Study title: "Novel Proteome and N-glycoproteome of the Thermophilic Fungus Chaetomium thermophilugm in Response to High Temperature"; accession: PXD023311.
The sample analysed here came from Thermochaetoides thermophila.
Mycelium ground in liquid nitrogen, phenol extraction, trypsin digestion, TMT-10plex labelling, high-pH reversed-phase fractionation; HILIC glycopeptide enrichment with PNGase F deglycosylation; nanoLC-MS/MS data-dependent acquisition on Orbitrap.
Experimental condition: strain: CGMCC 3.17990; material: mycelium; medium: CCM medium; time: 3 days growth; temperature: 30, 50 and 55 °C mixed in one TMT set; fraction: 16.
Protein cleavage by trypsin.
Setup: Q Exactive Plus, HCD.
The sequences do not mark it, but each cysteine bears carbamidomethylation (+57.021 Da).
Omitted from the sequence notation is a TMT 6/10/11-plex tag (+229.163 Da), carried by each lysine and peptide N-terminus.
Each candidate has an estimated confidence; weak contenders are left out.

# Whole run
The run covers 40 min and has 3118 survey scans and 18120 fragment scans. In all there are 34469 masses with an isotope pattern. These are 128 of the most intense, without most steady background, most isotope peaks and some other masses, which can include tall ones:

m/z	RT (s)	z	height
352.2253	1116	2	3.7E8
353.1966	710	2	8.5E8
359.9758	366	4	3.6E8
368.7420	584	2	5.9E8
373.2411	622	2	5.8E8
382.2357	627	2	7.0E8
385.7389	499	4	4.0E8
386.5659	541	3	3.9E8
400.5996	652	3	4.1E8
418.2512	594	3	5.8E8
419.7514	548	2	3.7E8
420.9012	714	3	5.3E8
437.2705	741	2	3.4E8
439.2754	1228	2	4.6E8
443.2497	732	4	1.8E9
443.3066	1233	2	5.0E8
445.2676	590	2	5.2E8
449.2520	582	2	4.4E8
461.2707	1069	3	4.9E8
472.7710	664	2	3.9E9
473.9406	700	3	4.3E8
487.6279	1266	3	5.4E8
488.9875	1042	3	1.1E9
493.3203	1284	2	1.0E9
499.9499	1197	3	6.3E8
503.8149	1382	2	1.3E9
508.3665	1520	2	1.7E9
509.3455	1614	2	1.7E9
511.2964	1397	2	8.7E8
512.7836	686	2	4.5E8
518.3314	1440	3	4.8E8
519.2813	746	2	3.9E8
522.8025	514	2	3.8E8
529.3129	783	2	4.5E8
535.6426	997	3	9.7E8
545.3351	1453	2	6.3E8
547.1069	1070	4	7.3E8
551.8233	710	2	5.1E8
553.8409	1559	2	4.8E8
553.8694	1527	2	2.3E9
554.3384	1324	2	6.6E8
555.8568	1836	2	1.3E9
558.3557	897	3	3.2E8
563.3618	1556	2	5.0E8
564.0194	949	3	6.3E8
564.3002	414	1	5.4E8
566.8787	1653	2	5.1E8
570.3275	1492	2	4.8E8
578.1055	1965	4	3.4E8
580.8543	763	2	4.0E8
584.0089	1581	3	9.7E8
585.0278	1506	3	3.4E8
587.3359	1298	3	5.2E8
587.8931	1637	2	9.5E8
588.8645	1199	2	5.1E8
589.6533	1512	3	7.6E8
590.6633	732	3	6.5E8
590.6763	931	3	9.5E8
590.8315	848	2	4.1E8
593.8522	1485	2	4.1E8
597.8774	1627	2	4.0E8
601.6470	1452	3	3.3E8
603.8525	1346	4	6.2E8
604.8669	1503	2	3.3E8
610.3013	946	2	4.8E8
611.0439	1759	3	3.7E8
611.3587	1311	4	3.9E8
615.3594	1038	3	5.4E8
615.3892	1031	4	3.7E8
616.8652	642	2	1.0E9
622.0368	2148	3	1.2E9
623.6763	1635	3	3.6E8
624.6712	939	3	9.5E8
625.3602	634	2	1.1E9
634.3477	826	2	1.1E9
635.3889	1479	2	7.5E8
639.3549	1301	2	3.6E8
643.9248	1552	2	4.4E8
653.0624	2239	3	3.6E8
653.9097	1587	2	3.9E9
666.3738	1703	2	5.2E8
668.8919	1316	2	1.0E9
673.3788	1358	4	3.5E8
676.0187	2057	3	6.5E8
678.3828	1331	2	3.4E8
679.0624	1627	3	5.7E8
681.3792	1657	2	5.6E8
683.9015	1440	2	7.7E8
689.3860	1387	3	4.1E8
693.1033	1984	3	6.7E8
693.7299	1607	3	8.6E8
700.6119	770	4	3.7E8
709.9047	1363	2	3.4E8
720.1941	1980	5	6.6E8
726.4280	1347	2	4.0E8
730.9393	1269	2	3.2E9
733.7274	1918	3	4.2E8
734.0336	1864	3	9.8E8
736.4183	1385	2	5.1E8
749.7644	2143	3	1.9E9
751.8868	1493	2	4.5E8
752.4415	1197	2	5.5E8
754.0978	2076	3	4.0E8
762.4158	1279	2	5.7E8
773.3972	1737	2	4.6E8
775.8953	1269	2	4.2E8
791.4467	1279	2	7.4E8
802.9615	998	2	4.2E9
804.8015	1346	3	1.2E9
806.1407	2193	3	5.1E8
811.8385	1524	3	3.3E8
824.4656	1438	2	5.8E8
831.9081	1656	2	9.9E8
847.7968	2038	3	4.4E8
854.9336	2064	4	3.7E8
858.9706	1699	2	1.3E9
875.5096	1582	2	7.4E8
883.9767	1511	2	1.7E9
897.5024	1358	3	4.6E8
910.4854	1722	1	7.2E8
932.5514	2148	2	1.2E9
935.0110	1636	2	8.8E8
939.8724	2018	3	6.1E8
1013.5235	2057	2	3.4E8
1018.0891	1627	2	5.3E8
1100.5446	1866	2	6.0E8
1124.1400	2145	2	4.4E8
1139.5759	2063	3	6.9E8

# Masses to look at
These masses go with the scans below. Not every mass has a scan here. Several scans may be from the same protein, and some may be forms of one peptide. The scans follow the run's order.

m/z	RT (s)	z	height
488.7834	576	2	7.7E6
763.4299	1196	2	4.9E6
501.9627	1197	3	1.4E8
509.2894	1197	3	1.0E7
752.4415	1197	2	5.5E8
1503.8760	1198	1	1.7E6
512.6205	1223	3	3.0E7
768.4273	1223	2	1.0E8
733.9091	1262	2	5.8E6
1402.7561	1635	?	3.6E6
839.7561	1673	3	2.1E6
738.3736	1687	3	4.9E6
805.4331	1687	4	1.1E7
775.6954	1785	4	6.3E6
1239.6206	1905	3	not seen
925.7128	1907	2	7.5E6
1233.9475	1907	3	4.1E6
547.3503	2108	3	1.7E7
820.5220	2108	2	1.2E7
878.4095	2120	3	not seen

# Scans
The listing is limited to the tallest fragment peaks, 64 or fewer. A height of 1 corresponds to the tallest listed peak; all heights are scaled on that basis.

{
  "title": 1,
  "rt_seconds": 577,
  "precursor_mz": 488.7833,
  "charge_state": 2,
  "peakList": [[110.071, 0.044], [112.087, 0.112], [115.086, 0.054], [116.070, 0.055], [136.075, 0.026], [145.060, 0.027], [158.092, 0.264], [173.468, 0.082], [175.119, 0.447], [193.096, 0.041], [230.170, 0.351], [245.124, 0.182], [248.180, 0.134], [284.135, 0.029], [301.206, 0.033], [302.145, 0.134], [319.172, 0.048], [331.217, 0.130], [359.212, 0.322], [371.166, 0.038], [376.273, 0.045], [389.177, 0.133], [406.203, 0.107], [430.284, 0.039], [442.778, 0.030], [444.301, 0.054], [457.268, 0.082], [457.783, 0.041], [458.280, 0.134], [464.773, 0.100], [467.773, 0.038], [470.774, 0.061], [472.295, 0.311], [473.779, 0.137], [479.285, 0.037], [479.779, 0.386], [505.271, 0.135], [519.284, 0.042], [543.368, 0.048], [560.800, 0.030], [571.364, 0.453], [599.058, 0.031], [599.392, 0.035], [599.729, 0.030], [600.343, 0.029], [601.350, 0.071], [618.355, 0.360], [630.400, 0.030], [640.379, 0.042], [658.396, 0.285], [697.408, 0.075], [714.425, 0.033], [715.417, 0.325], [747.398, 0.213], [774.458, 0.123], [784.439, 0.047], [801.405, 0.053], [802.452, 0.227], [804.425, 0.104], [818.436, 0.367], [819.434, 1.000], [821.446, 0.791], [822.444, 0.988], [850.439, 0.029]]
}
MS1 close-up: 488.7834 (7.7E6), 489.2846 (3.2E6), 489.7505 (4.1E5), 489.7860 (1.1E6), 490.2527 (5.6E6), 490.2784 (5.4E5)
Peaks accounted for: 175.119 [y1+], 319.172 [y3+], 406.203 [y4+], 519.284 [y5+], 618.355 [y6+], 359.212 [b1+], 458.280 [b2+], 571.364 [b3+], 658.396 [b4+], 715.417 [b5+], 802.452 [b6+], 158.092 [y1-NH3+], 245.124 [y2-NH3+], 302.145 [y3-NH3+], 389.177 [y4-NH3+], 600.343 [y6-H2O+], 640.379 [b4-H2O+], 697.408 [b5-H2O+], 784.439 [b6-H2O+], 331.217 [a1+], 430.284 [a2+], 543.368 [a3+], 630.400 [a4+], 774.458 [a6+], 479.779 [p-H2O++], 145.060 [int. SG], 112.087 [imm R-NH3], 230.170 [tag ion]
Putative IDs:
1. EVISGSR | high

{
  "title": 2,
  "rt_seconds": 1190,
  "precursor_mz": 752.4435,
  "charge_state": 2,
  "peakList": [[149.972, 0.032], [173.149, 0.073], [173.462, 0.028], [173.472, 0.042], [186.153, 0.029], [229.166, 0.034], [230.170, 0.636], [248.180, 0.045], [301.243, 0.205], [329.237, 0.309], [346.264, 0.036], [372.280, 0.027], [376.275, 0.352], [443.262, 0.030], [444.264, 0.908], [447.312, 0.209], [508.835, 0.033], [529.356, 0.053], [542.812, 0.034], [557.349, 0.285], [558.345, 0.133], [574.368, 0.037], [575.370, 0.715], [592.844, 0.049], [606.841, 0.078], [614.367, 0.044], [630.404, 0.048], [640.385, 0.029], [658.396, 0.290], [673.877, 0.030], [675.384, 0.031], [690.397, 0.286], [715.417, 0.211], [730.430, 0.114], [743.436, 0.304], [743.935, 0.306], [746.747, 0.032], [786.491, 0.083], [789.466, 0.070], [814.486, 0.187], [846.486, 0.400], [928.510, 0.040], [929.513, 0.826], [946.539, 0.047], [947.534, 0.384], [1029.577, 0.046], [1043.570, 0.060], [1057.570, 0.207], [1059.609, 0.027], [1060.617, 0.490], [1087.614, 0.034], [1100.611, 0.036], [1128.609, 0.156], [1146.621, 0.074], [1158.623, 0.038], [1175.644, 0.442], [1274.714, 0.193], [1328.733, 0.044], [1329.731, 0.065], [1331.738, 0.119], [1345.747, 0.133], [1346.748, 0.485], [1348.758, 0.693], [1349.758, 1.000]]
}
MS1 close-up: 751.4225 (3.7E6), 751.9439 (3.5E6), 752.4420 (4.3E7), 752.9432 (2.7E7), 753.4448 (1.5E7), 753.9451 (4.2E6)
Peaks accounted for: 376.275 [y1+], 447.312 [y2+], 575.370 [y3+], 690.397 [y4+], 789.466 [y5+], 846.486 [y6+], 947.534 [y7+], 1060.617 [y8+], 1175.644 [y9+], 329.237 [b1+], 444.264 [b2+], 557.349 [b3+], 658.396 [b4+], 715.417 [b5+], 814.486 [b6+], 929.513 [b7+], 1057.570 [b8+], 1128.609 [b9+], 558.345 [y3-NH3+], 1158.623 [y9-NH3+], 640.385 [b4-H2O+], 301.243 [a1+], 529.356 [a3+], 630.404 [a4+], 786.491 [a6+], 1029.577 [a8+], 1100.611 [a9+], 743.436 [p-H2O++], 230.170 [tag ion], 743.935 [p-H2O++ isotope]
Putative IDs:
1. VDLTGVDQAK | high

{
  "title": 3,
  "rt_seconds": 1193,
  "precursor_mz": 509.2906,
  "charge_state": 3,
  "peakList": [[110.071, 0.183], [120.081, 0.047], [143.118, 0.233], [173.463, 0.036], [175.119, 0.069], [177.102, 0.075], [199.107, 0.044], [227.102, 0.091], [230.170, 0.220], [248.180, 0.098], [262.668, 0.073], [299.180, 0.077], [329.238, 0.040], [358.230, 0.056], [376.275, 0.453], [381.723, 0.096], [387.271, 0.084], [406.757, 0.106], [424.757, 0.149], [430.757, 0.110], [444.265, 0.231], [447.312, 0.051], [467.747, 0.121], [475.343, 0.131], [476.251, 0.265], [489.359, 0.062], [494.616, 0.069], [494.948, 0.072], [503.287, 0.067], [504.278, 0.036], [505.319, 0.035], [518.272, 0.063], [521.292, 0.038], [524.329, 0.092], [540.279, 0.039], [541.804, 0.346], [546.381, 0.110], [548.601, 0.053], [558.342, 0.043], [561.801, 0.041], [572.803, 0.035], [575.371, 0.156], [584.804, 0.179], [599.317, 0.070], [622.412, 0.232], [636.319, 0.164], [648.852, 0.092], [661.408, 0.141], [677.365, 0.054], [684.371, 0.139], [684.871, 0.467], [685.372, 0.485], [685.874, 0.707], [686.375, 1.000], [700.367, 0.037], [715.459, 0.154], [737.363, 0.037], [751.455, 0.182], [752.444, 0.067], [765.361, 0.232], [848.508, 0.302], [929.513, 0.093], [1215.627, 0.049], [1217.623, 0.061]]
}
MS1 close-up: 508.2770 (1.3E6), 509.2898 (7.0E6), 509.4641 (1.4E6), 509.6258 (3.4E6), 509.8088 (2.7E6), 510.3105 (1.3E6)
Compared with scan 2, the neutral mass is about 21.98 Da heavier. Recurring here: that scan's b1+, b2+, y1+, y2+ and y3+.
Peaks accounted for: 376.275 [y1+], 447.312 [y2+], 575.371 [y3+], 541.804 [y8++], 599.317 [y9++], 329.238 [b1+], 444.265 [b2+], 558.342 [y3-NH3+], 503.287 [p-H2O+++], 230.170 [tag ion]
Putative IDs:
1. VDLTGVDQAK plus a sodium ion in place of a proton (+21.982 Da), site not determined | fairly high

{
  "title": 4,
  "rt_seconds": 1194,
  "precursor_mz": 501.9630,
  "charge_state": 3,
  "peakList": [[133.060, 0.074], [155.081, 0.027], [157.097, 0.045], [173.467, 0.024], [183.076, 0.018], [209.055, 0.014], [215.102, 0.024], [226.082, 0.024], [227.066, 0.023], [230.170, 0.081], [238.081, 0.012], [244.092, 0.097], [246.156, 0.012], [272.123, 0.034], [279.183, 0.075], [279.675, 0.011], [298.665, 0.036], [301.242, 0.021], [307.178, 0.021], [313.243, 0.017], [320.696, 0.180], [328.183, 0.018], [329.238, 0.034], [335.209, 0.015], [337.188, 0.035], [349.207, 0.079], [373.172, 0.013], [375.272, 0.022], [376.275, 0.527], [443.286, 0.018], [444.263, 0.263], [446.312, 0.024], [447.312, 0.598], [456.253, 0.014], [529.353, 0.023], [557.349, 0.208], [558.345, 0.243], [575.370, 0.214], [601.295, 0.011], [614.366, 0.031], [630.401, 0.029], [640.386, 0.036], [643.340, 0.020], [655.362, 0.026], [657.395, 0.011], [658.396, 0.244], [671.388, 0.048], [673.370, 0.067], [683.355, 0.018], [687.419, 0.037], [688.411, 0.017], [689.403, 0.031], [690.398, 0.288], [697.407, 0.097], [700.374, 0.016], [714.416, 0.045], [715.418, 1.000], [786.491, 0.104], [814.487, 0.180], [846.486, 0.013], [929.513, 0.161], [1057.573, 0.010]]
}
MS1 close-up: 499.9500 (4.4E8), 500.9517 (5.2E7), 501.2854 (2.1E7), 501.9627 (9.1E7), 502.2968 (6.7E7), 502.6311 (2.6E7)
The same neutral mass as scan 2, at another charge and at about the same time. Recurring here: scan 2's b6+, b7+, b8+, y1+, y2+, y3+, y4+ and y6+.
Peaks accounted for: 376.275 [y1+], 447.312 [y2+], 575.370 [y3+], 690.398 [y4+], 846.486 [y6+], 329.238 [b1+], 444.263 [b2+], 557.349 [b3+], 658.396 [b4+], 715.418 [b5+], 814.487 [b6+], 929.513 [b7+], 1057.573 [b8+], 558.345 [y3-NH3+], 279.675 [y3-NH3++], 673.370 [y4-NH3+], 337.188 [y4-NH3++], 640.386 [b4-H2O+], 697.407 [b5-H2O+], 301.242 [a1+], 529.353 [a3+], 630.401 [a4+], 687.419 [a5+], 786.491 [a6+], 157.097 [int. GV], 215.102 [int. VD], 244.092 [int. DQ], 272.123 [int. GVD], 373.172 [int. TGVD], 230.170 [tag ion]
Putative IDs:
1. VDLTGVDQAK | high

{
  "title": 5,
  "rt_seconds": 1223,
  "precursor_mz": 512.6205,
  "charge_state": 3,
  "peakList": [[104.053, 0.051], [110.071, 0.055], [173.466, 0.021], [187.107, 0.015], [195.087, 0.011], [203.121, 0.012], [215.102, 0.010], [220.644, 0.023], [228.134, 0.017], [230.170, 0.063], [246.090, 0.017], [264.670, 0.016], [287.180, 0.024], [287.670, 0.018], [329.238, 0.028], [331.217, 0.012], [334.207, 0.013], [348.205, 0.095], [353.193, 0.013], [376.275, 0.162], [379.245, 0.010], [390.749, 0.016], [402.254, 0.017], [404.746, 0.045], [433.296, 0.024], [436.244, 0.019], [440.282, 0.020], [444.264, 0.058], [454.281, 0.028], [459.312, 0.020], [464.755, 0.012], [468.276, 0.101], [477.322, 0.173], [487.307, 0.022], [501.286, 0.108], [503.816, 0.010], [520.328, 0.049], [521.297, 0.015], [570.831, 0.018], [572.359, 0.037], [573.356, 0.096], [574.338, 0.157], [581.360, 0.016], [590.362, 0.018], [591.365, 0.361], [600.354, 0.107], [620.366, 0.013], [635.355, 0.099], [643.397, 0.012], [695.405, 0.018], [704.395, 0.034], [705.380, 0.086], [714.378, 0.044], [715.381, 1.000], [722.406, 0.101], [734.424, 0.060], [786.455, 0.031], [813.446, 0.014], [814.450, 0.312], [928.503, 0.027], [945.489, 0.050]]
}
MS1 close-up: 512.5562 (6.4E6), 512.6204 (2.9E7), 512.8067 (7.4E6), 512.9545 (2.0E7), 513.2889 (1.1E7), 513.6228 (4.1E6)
Peaks accounted for: 376.275 [y1+], 477.322 [y2+], 591.365 [y3+], 722.406 [y4+], 329.238 [b1+], 444.264 [b2+], 501.286 [b3+], 600.354 [b4+], 715.381 [b5+], 814.450 [b6+], 945.489 [b7+], 459.312 [y2-H2O+], 573.356 [y3-H2O+], 574.338 [y3-NH3+], 287.180 [y3-H2O++], 287.670 [y3-NH3++], 704.395 [y4-H2O+], 705.380 [y4-NH3+], 353.193 [y4-NH3++], 572.359 [a4+], 786.455 [a6+], 187.107 [int. VD-CO], 215.102 [int. VD], 246.090 [int. MN], 104.053 [imm M], 230.170 [tag ion]
Putative IDs:
1. VDGVDVMNTK | high

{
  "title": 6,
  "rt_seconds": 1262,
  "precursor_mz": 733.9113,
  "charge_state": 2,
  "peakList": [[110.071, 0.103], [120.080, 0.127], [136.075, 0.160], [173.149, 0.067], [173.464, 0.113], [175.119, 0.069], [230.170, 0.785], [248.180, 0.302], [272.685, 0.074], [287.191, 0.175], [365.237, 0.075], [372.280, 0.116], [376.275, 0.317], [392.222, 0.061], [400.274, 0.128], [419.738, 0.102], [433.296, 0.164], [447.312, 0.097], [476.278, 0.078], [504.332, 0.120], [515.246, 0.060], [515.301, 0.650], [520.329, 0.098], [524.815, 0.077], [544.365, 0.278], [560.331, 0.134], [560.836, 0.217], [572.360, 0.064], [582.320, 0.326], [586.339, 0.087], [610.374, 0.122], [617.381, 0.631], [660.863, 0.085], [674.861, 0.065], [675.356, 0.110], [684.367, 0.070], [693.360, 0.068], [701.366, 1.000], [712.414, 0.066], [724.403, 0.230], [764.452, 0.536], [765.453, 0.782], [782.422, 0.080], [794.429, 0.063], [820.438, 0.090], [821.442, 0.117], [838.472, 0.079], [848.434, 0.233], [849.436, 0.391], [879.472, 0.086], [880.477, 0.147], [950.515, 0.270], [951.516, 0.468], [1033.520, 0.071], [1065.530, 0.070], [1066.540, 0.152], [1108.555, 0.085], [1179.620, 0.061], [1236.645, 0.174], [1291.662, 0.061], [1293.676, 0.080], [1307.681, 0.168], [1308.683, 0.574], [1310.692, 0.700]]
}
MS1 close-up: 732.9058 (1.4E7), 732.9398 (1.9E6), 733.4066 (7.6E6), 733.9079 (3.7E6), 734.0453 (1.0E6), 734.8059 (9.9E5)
Peaks accounted for: 376.275 [y1+], 433.296 [y2+], 520.329 [y3+], 617.381 [y4+], 764.452 [y5+], 879.472 [y6+], 950.515 [y7+], 1065.530 [y8+], 287.191 [b1+], 400.274 [b2+], 515.301 [b3+], 586.339 [b4+], 701.366 [b5+], 848.434 [b6+], 372.280 [a2+], 820.438 [a6+], 120.080 [imm F], 230.170 [tag ion], 765.453 [y5+ isotope], 821.442 [a6+ isotope], 849.436 [b6+ isotope], 880.477 [y6+ isotope], 951.516 [y7+ isotope], 1066.540 [y8+ isotope]
Putative IDs:
1. GLDADFPSGK with an M+2 precursor | high

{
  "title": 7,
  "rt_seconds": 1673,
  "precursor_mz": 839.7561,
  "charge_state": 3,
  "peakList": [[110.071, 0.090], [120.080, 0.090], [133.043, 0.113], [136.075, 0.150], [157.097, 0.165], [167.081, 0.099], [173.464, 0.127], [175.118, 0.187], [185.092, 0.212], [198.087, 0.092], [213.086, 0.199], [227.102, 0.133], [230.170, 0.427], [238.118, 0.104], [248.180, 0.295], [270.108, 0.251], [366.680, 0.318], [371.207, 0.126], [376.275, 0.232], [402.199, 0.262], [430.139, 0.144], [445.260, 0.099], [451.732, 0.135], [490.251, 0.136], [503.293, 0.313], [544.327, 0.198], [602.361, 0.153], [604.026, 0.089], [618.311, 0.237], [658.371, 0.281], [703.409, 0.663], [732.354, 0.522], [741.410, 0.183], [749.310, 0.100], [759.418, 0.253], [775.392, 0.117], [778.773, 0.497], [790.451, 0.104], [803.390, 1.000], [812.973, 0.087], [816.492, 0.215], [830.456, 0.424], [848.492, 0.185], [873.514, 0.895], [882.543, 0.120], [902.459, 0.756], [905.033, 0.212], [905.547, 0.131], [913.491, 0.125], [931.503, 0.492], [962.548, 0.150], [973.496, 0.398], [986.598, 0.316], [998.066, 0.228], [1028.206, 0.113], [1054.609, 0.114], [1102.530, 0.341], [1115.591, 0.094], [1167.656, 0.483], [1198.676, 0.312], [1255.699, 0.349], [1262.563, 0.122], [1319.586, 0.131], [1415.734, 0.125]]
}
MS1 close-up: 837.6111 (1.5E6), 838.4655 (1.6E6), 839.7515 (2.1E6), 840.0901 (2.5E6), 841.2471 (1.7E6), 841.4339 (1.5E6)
Peaks accounted for: 175.118 [y1+], 503.293 [y5+], 602.361 [y6+], 703.409 [y7+], 816.492 [y8+], 873.514 [y9+], 986.598 [y10+], 1198.676 [y12+], 1255.699 [y13+], 1415.734 [y14+], 490.251 [b2+], 618.311 [b3+], 732.354 [b4+], 803.390 [b5+], 902.459 [b6+], 973.496 [b7+], 1102.530 [b8+], 1262.563 [b9+], 1319.586 [b10+], 775.392 [a5+], 157.097 [int. VG], 185.092 [int. PD-CO], 213.086 [int. PD], 270.108 [int. GPD], 430.139 [int. CGPD], 133.043 [imm C(cam)], 230.170 [tag ion]
Putative IDs:
1. EMQNAVAECGPDLGITVGSLAR | high

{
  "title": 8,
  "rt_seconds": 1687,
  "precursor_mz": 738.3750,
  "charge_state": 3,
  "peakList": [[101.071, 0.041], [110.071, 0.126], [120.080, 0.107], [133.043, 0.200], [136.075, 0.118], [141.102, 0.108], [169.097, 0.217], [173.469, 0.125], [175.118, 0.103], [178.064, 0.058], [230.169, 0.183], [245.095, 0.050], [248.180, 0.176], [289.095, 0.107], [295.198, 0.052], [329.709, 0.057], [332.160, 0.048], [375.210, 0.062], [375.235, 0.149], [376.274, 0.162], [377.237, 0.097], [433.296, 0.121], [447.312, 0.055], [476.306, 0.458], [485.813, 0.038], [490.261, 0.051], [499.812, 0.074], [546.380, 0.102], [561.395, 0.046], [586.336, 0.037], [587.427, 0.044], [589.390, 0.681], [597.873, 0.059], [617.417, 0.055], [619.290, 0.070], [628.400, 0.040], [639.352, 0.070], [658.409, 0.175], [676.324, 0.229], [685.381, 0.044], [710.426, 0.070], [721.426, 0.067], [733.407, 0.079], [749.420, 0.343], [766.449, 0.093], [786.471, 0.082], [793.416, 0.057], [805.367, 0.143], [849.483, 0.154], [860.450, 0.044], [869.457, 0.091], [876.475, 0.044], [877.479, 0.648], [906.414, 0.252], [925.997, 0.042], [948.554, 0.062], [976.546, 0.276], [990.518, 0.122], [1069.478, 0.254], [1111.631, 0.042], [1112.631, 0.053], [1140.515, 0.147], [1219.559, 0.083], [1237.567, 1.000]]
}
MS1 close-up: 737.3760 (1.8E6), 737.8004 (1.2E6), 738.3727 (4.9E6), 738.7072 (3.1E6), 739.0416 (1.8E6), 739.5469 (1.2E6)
Peaks accounted for: 175.118 [y1+], 375.235 [y3+], 490.261 [y4+], 676.324 [y6+], 805.367 [y7+], 906.414 [y8+], 1069.478 [y9+], 1140.515 [y10+], 1237.567 [y11+], 619.290 [y11++], 377.237 [b1+], 476.306 [b2+], 589.390 [b3+], 749.420 [b4+], 877.479 [b5+], 976.546 [b6+], 1219.559 [y11-H2O+], 860.450 [b5-NH3+], 561.395 [a3+], 721.426 [a4+], 849.483 [a5+], 948.554 [a6+], 141.102 [int. PA-CO], 169.097 [int. PA], 289.095 [int. CQ], 332.160 [int. PAY], 101.071 [imm Q], 120.080 [imm F], 133.043 [imm C(cam)], 136.075 [imm Y], 230.169 [tag ion]
Putative IDs:
1. FVICQVPAYTEGEDSLR | high

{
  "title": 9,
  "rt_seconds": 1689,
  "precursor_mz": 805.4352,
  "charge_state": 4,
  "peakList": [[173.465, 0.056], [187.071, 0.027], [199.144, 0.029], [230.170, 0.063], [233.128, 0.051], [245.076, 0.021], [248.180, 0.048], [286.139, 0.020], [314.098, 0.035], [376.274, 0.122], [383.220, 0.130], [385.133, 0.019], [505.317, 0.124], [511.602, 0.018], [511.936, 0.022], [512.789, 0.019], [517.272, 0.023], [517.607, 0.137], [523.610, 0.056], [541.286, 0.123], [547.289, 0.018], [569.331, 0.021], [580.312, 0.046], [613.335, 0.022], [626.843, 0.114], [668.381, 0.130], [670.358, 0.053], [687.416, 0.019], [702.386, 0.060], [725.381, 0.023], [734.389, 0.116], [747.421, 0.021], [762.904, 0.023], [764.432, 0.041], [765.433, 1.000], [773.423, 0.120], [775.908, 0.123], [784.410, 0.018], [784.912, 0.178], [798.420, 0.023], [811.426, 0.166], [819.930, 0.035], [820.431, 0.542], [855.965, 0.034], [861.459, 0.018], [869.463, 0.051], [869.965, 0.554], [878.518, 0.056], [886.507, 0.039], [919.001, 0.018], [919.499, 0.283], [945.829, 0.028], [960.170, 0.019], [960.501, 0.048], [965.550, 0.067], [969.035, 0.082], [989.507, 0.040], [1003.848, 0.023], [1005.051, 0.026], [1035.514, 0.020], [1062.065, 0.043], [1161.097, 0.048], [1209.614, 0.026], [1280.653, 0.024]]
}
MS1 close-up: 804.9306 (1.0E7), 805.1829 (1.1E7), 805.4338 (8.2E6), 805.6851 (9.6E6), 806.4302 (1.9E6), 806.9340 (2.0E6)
Peaks accounted for: none
Putative IDs: not identified

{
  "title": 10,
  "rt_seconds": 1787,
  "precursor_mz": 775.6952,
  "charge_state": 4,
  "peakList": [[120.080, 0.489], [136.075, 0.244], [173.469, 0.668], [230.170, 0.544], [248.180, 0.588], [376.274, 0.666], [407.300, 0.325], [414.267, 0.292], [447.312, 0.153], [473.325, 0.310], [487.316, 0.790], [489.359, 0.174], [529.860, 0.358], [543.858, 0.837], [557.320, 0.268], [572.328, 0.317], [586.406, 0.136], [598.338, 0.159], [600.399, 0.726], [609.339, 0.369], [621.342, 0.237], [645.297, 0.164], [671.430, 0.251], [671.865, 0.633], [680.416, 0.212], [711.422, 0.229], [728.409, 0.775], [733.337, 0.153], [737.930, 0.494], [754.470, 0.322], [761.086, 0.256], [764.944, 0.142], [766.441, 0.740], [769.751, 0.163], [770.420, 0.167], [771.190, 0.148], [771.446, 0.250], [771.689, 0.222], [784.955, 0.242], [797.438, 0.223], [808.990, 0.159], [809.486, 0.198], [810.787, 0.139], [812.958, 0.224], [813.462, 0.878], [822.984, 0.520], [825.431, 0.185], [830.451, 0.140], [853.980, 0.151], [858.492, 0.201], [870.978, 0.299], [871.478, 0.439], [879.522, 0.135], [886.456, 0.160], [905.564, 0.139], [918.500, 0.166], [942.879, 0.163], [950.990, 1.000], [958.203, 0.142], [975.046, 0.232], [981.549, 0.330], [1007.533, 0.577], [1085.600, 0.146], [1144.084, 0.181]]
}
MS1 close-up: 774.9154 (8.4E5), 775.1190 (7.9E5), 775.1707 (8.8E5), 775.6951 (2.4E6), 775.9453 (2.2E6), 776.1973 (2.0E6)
Peaks accounted for: 376.274 [y1+], 473.325 [y2+], 671.430 [y4+], 414.267 [y5++], 557.320 [y8++], 621.342 [y10++], 671.865 [y11++], 728.409 [y12++], 784.955 [y13++], 813.462 [y14++], 870.978 [y15++], 950.990 [y16++], 1007.533 [y17++], 1144.084 [y19++], 407.300 [b3++], 487.316 [b4++], 543.858 [b5++], 600.399 [b6++], 680.416 [b7++], 737.930 [b8++], 766.441 [b9++], 822.984 [b10++], 879.522 [b11++], 771.190 [p-H2O++++], 771.446 [p-NH3++++], 230.170 [tag ion], 871.478 [y15++ isotope]
Putative IDs:
1. KLICIICDGIITGAGNDRPTPK | high

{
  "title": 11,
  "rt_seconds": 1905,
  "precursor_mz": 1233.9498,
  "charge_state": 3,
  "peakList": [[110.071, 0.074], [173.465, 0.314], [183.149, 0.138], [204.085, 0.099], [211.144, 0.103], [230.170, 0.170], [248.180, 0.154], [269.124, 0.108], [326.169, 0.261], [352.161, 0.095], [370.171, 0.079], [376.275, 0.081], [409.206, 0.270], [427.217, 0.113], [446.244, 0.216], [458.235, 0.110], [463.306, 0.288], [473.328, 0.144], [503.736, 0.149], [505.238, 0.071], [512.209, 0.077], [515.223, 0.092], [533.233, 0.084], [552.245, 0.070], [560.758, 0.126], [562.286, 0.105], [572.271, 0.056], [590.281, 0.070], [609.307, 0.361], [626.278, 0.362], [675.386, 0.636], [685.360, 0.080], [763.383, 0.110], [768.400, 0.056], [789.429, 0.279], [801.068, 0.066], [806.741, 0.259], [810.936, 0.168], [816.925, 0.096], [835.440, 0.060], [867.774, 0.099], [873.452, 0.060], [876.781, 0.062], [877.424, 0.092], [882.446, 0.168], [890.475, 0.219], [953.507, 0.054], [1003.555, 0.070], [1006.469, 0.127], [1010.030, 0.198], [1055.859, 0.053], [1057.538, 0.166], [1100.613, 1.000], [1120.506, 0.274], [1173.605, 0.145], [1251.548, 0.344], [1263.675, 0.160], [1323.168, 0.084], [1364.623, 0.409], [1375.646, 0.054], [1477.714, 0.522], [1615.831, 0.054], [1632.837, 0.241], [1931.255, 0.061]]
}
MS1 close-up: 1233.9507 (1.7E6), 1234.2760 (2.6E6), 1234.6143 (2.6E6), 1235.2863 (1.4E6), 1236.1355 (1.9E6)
Peaks accounted for: 376.275 [y1+], 463.306 [y2+], 675.386 [y4+], 789.429 [y5+], 890.475 [y6+], 1003.555 [y7+], 1100.613 [y8+], 1263.675 [y9+], 768.400 [y12++], 1632.837 [y13+], 816.925 [y13++], 446.244 [b2+], 609.307 [b3+], 763.383 [b5+], 877.424 [b6+], 1006.469 [b7+], 1120.506 [b8+], 1251.548 [b9+], 1364.623 [b10+], 1477.714 [b11+], 873.452 [y6-NH3+], 183.149 [int. IP-CO], 211.144 [int. IP], 269.124 [int. PGN], 326.169 [int. PLD], 370.171 [int. PGNT], 427.217 [int. PLDT], 512.209 [int. PGNEN], 533.233 [int. PGNTY], 590.281 [int. PLDTY], 230.170 [tag ion]
Putative IDs:
1. TDYPGNENMIIPLDTYPGNTYPLTNPDSK with an M+1 precursor | high

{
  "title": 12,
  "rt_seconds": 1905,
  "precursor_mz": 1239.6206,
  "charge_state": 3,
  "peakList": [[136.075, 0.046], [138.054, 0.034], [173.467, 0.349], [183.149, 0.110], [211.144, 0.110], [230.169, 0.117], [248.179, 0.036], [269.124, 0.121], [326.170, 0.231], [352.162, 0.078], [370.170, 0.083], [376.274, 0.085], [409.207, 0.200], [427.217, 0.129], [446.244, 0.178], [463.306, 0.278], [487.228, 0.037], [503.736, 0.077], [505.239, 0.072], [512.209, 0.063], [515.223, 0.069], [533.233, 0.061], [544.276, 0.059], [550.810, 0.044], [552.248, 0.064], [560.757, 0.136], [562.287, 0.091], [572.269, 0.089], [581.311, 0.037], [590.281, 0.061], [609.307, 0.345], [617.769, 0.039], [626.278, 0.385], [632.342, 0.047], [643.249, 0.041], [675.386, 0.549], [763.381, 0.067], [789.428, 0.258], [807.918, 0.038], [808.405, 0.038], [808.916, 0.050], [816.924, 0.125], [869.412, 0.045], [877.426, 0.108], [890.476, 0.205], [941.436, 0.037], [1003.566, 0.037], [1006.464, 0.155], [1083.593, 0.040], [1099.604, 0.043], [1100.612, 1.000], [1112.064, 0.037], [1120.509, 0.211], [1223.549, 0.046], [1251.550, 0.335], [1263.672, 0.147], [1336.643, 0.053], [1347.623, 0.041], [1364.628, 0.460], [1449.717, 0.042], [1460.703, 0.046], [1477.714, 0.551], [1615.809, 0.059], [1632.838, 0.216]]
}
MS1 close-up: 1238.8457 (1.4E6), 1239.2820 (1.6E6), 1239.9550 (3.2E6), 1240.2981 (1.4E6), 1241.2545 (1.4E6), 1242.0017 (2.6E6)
Peaks accounted for: 376.274 [y1+], 463.306 [y2+], 675.386 [y4+], 789.428 [y5+], 890.476 [y6+], 1003.566 [y7+], 1100.612 [y8+], 550.810 [y8++], 1263.672 [y9+], 632.342 [y9++], 1632.838 [y13+], 816.924 [y13++], 446.244 [b2+], 609.307 [b3+], 763.381 [b5+], 877.426 [b6+], 1006.464 [b7+], 1120.509 [b8+], 1251.550 [b9+], 1364.628 [b10+], 1477.714 [b11+], 1083.593 [y8-NH3+], 1615.809 [y13-NH3+], 807.918 [y13-H2O++], 808.405 [y13-NH3++], 581.311 [a3+], 1223.549 [a9+], 1336.643 [a10+], 1449.717 [a11+], 183.149 [int. PL-CO], 211.144 [int. PL], 269.124 [int. PGN], 370.170 [int. PGNT], 512.209 [int. PGNEN], 533.233 [int. PGNTY], 643.249 [int. PGNENM], 136.075 [imm Y], 230.169 [tag ion]
Putative IDs:
1. TDYPGNENMIIP(+15.99)LDTYPGNTYPLTNPDSK with an M+2 precursor | fairly high

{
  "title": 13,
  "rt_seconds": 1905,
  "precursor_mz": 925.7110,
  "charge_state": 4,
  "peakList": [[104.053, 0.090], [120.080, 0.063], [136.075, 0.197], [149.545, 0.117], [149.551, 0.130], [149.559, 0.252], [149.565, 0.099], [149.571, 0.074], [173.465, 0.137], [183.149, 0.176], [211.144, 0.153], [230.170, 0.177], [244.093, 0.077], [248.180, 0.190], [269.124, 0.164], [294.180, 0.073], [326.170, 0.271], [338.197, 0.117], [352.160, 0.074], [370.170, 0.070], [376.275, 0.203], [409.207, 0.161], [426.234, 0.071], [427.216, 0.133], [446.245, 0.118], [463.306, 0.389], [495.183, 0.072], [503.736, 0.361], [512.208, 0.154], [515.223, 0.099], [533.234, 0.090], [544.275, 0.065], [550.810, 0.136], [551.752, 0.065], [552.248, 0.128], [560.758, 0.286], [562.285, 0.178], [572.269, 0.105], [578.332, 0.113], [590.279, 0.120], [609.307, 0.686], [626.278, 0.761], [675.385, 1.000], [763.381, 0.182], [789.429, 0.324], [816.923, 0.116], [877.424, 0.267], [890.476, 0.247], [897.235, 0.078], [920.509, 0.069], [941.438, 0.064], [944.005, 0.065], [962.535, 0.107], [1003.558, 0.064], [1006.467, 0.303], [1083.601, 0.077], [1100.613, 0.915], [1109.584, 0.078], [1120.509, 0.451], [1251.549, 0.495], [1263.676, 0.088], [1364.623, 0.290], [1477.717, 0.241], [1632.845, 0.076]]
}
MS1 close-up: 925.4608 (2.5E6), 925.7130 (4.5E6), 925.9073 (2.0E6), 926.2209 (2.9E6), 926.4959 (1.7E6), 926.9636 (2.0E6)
Peaks accounted for: 376.275 [y1+], 463.306 [y2+], 578.332 [y3+], 675.385 [y4+], 338.197 [y4++], 789.429 [y5+], 890.476 [y6+], 1003.558 [y7+], 1100.613 [y8+], 550.810 [y8++], 1263.676 [y9+], 1632.845 [y13+], 816.923 [y13++], 446.245 [b2+], 609.307 [b3+], 763.381 [b5+], 877.424 [b6+], 1006.467 [b7+], 1120.509 [b8+], 1251.549 [b9+], 1364.623 [b10+], 1477.717 [b11+], 183.149 [int. IP-CO], 211.144 [int. IP], 244.093 [int. NE], 269.124 [int. PGN], 326.170 [int. PLD], 370.170 [int. PGNT], 426.234 [int. PLTN], 427.216 [int. PLDT], 512.208 [int. PGNEN], 533.234 [int. PGNTY], 590.279 [int. PLDTY], 104.053 [imm M], 136.075 [imm Y], 230.170 [tag ion]
Putative IDs:
1. TDYPGNENMIIPLDTYPGNTYPLTNPDSK with an M+1 precursor | high

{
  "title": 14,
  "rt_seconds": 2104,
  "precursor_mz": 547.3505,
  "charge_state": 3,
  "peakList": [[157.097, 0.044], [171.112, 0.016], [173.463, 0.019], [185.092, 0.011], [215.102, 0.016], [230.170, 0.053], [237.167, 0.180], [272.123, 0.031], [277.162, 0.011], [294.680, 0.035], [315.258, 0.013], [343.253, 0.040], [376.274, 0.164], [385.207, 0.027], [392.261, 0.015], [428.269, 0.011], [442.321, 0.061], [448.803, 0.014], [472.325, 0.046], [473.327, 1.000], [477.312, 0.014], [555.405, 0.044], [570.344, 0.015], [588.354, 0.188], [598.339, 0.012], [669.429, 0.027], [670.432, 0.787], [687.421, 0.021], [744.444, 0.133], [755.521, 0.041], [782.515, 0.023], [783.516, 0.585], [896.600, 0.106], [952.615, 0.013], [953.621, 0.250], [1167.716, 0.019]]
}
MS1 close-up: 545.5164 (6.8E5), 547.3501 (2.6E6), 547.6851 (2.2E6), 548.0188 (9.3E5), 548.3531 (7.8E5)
Peaks accounted for: 376.274 [y1+], 473.327 [y2+], 237.167 [y2++], 588.354 [y3+], 294.680 [y3++], 687.421 [y4+], 744.444 [y5+], 343.253 [b1+], 442.321 [b2+], 555.405 [b3+], 670.432 [b4+], 783.516 [b5+], 896.600 [b6+], 953.621 [b7+], 1167.716 [b9+], 570.344 [y3-H2O+], 315.258 [a1+], 755.521 [a5+], 157.097 [int. GV], 171.112 [int. LG], 215.102 [int. VD], 272.123 [int. GVD], 385.207 [int. LGVD], 230.170 [tag ion]
Putative IDs:
1. IVLDILGVDPK | high

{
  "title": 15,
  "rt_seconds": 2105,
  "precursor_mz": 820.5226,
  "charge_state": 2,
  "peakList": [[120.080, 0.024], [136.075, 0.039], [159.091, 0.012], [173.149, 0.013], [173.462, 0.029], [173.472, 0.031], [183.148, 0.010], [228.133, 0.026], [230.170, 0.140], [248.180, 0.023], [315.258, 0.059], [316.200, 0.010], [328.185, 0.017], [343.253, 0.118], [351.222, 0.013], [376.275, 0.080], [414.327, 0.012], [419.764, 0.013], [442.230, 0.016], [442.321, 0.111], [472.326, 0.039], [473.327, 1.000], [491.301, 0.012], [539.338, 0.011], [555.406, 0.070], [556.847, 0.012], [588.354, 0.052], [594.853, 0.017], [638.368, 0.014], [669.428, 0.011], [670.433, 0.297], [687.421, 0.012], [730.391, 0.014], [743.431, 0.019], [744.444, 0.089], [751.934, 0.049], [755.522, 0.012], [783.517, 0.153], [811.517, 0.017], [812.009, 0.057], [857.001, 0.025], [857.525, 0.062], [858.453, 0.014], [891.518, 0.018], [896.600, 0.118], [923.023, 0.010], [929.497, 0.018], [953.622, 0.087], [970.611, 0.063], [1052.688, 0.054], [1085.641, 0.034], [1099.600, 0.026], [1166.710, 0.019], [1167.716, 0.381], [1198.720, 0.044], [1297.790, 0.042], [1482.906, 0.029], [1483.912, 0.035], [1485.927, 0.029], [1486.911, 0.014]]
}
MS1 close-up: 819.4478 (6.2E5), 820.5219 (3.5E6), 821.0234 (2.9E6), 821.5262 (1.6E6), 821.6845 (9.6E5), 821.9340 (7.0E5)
The same neutral mass as scan 14, at another charge and at about the same time. Shared peaks include scan 14's b6+, b7+, b9+, y1+, y2+, y3+, y4+ and y5+.
Peaks accounted for: 376.275 [y1+], 473.327 [y2+], 588.354 [y3+], 687.421 [y4+], 744.444 [y5+], 857.525 [y6+], 970.611 [y7+], 1085.641 [y8+], 1198.720 [y9+], 1297.790 [y10+], 343.253 [b1+], 442.321 [b2+], 555.406 [b3+], 670.433 [b4+], 783.517 [b5+], 896.600 [b6+], 953.622 [b7+], 1052.688 [b8+], 1167.716 [b9+], 315.258 [a1+], 414.327 [a2+], 755.522 [a5+], 811.517 [p-H2O++], 812.009 [p-NH3++], 328.185 [int. VLD], 230.170 [tag ion]
Putative IDs:
1. IVLDILGVDPK | high

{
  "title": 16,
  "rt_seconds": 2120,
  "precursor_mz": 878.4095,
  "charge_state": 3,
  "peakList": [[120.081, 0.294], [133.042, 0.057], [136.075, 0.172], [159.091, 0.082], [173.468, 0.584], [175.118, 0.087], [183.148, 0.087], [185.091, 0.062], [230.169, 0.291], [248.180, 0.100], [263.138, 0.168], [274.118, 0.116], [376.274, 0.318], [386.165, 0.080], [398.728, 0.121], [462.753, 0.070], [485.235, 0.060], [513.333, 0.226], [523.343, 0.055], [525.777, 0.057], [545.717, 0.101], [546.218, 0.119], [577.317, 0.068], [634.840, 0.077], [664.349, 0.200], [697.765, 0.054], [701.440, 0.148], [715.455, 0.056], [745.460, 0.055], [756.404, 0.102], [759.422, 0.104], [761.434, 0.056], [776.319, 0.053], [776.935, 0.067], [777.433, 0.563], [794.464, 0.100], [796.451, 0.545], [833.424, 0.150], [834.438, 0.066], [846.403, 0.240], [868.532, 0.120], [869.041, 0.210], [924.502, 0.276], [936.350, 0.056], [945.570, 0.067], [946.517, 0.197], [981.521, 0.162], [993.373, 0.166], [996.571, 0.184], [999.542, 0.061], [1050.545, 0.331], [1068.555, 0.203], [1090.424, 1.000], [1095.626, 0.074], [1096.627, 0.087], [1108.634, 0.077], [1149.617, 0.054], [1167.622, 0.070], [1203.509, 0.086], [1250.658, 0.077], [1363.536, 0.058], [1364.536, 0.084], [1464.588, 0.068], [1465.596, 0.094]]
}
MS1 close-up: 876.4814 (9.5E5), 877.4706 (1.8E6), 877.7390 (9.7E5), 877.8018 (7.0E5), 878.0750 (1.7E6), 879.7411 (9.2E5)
Peaks accounted for: 175.118 [y1+], 776.319 [y5+], 936.350 [y6+], 993.373 [y7+], 1090.424 [y8+], 545.717 [y8++], 1203.509 [y9+], 1363.536 [y10+], 1464.588 [y11+], 577.317 [b3+], 664.349 [b4+], 777.433 [b5+], 924.502 [b6+], 981.521 [b7+], 1068.555 [b8+], 1167.622 [b9+], 759.422 [b5-H2O+], 1050.545 [b8-H2O+], 1149.617 [b9-H2O+], 1250.658 [b10-H2O+], 120.081 [imm F], 133.042 [imm C(cam)], 136.075 [imm Y], 230.169 [tag ion], 546.218 [y8++ isotope], 1364.536 [y10+ isotope], 1465.596 [y11+ isotope]
Putative IDs:
1. AFESLFGSVTCLPGCFCMYR with an M+2 precursor | high

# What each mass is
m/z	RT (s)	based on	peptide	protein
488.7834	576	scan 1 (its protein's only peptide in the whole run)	EVISGSR	Putative specific RNA polymerase II transcription factor (G0S6K3) (rests on one peptide)
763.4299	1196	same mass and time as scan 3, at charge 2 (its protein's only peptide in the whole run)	VDLTGVDQAK with a sodium ion in place of a proton (+21.982 Da) (unlocalised)	60S ribosomal protein L6 (G0S0D6) (rests on one peptide)
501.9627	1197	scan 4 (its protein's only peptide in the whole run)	VDLTGVDQAK	60S ribosomal protein L6 (G0S0D6) (rests on one peptide)
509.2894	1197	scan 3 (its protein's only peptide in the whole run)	VDLTGVDQAK plus a sodium ion in place of a proton (+21.982 Da), site not determined	60S ribosomal protein L6 (G0S0D6) (rests on one peptide)
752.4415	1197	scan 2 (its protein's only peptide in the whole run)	VDLTGVDQAK	60S ribosomal protein L6 (G0S0D6) (rests on one peptide)
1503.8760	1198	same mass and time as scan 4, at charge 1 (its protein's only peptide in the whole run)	VDLTGVDQAK	60S ribosomal protein L6 (G0S0D6) (rests on one peptide)
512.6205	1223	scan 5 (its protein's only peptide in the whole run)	VDGVDVMNTK	Glucose-6-phosphate isomerase (G0S6P5) (rests on one peptide)
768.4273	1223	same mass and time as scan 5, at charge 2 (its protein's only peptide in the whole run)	VDGVDVMNTK	Glucose-6-phosphate isomerase (G0S6P5) (rests on one peptide)
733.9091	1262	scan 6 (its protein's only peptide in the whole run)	GLDADFPSGK with an M+2 precursor	Uncharacterized protein (G0S0A3) (rests on one peptide)
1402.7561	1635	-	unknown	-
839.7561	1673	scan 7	EMQNAVAECGPDLGITVGSLAR	chitin synthase (G0S3N8)
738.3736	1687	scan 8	FVICQVPAYTEGEDSLR	chitin synthase (G0S3N8)
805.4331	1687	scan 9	unknown	-
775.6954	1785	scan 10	KLICIICDGIITGAGNDRPTPK	chitin synthase (G0S3N8)
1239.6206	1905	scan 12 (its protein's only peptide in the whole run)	TDYPGNENMIIP(+15.99)LDTYPGNTYPLTNPDSK with an M+2 precursor	Uncharacterized protein (G0S0A3) (rests on one peptide)
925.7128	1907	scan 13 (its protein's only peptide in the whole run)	TDYPGNENMIIPLDTYPGNTYPLTNPDSK with an M+1 precursor	Uncharacterized protein (G0S0A3) (rests on one peptide)
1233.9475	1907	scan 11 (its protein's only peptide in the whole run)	TDYPGNENMIIPLDTYPGNTYPLTNPDSK with an M+1 precursor	Uncharacterized protein (G0S0A3) (rests on one peptide)
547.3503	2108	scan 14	IVLDILGVDPK	chitin synthase (G0S3N8)
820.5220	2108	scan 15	IVLDILGVDPK	chitin synthase (G0S3N8)
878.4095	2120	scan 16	AFESLFGSVTCLPGCFCMYR with an M+2 precursor	chitin synthase (G0S3N8)

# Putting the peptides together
- Scans 6, 11, 12 and 13: 2 peptides of Uncharacterized protein (CTHT_0009310, G0S0A3, Chaetomium thermophilum). These scans cover residues 151-160 and 284-312 of its 429 residues.
- Scans 7, 8, 10, 14, 15 and 16: 5 peptides of chitin synthase (CTHT_0030060, G0S3N8, Chaetomium thermophilum). These scans cover residues 404-425, 1070-1086, 1102-1134 and 1299-1318 of its 1789 residues.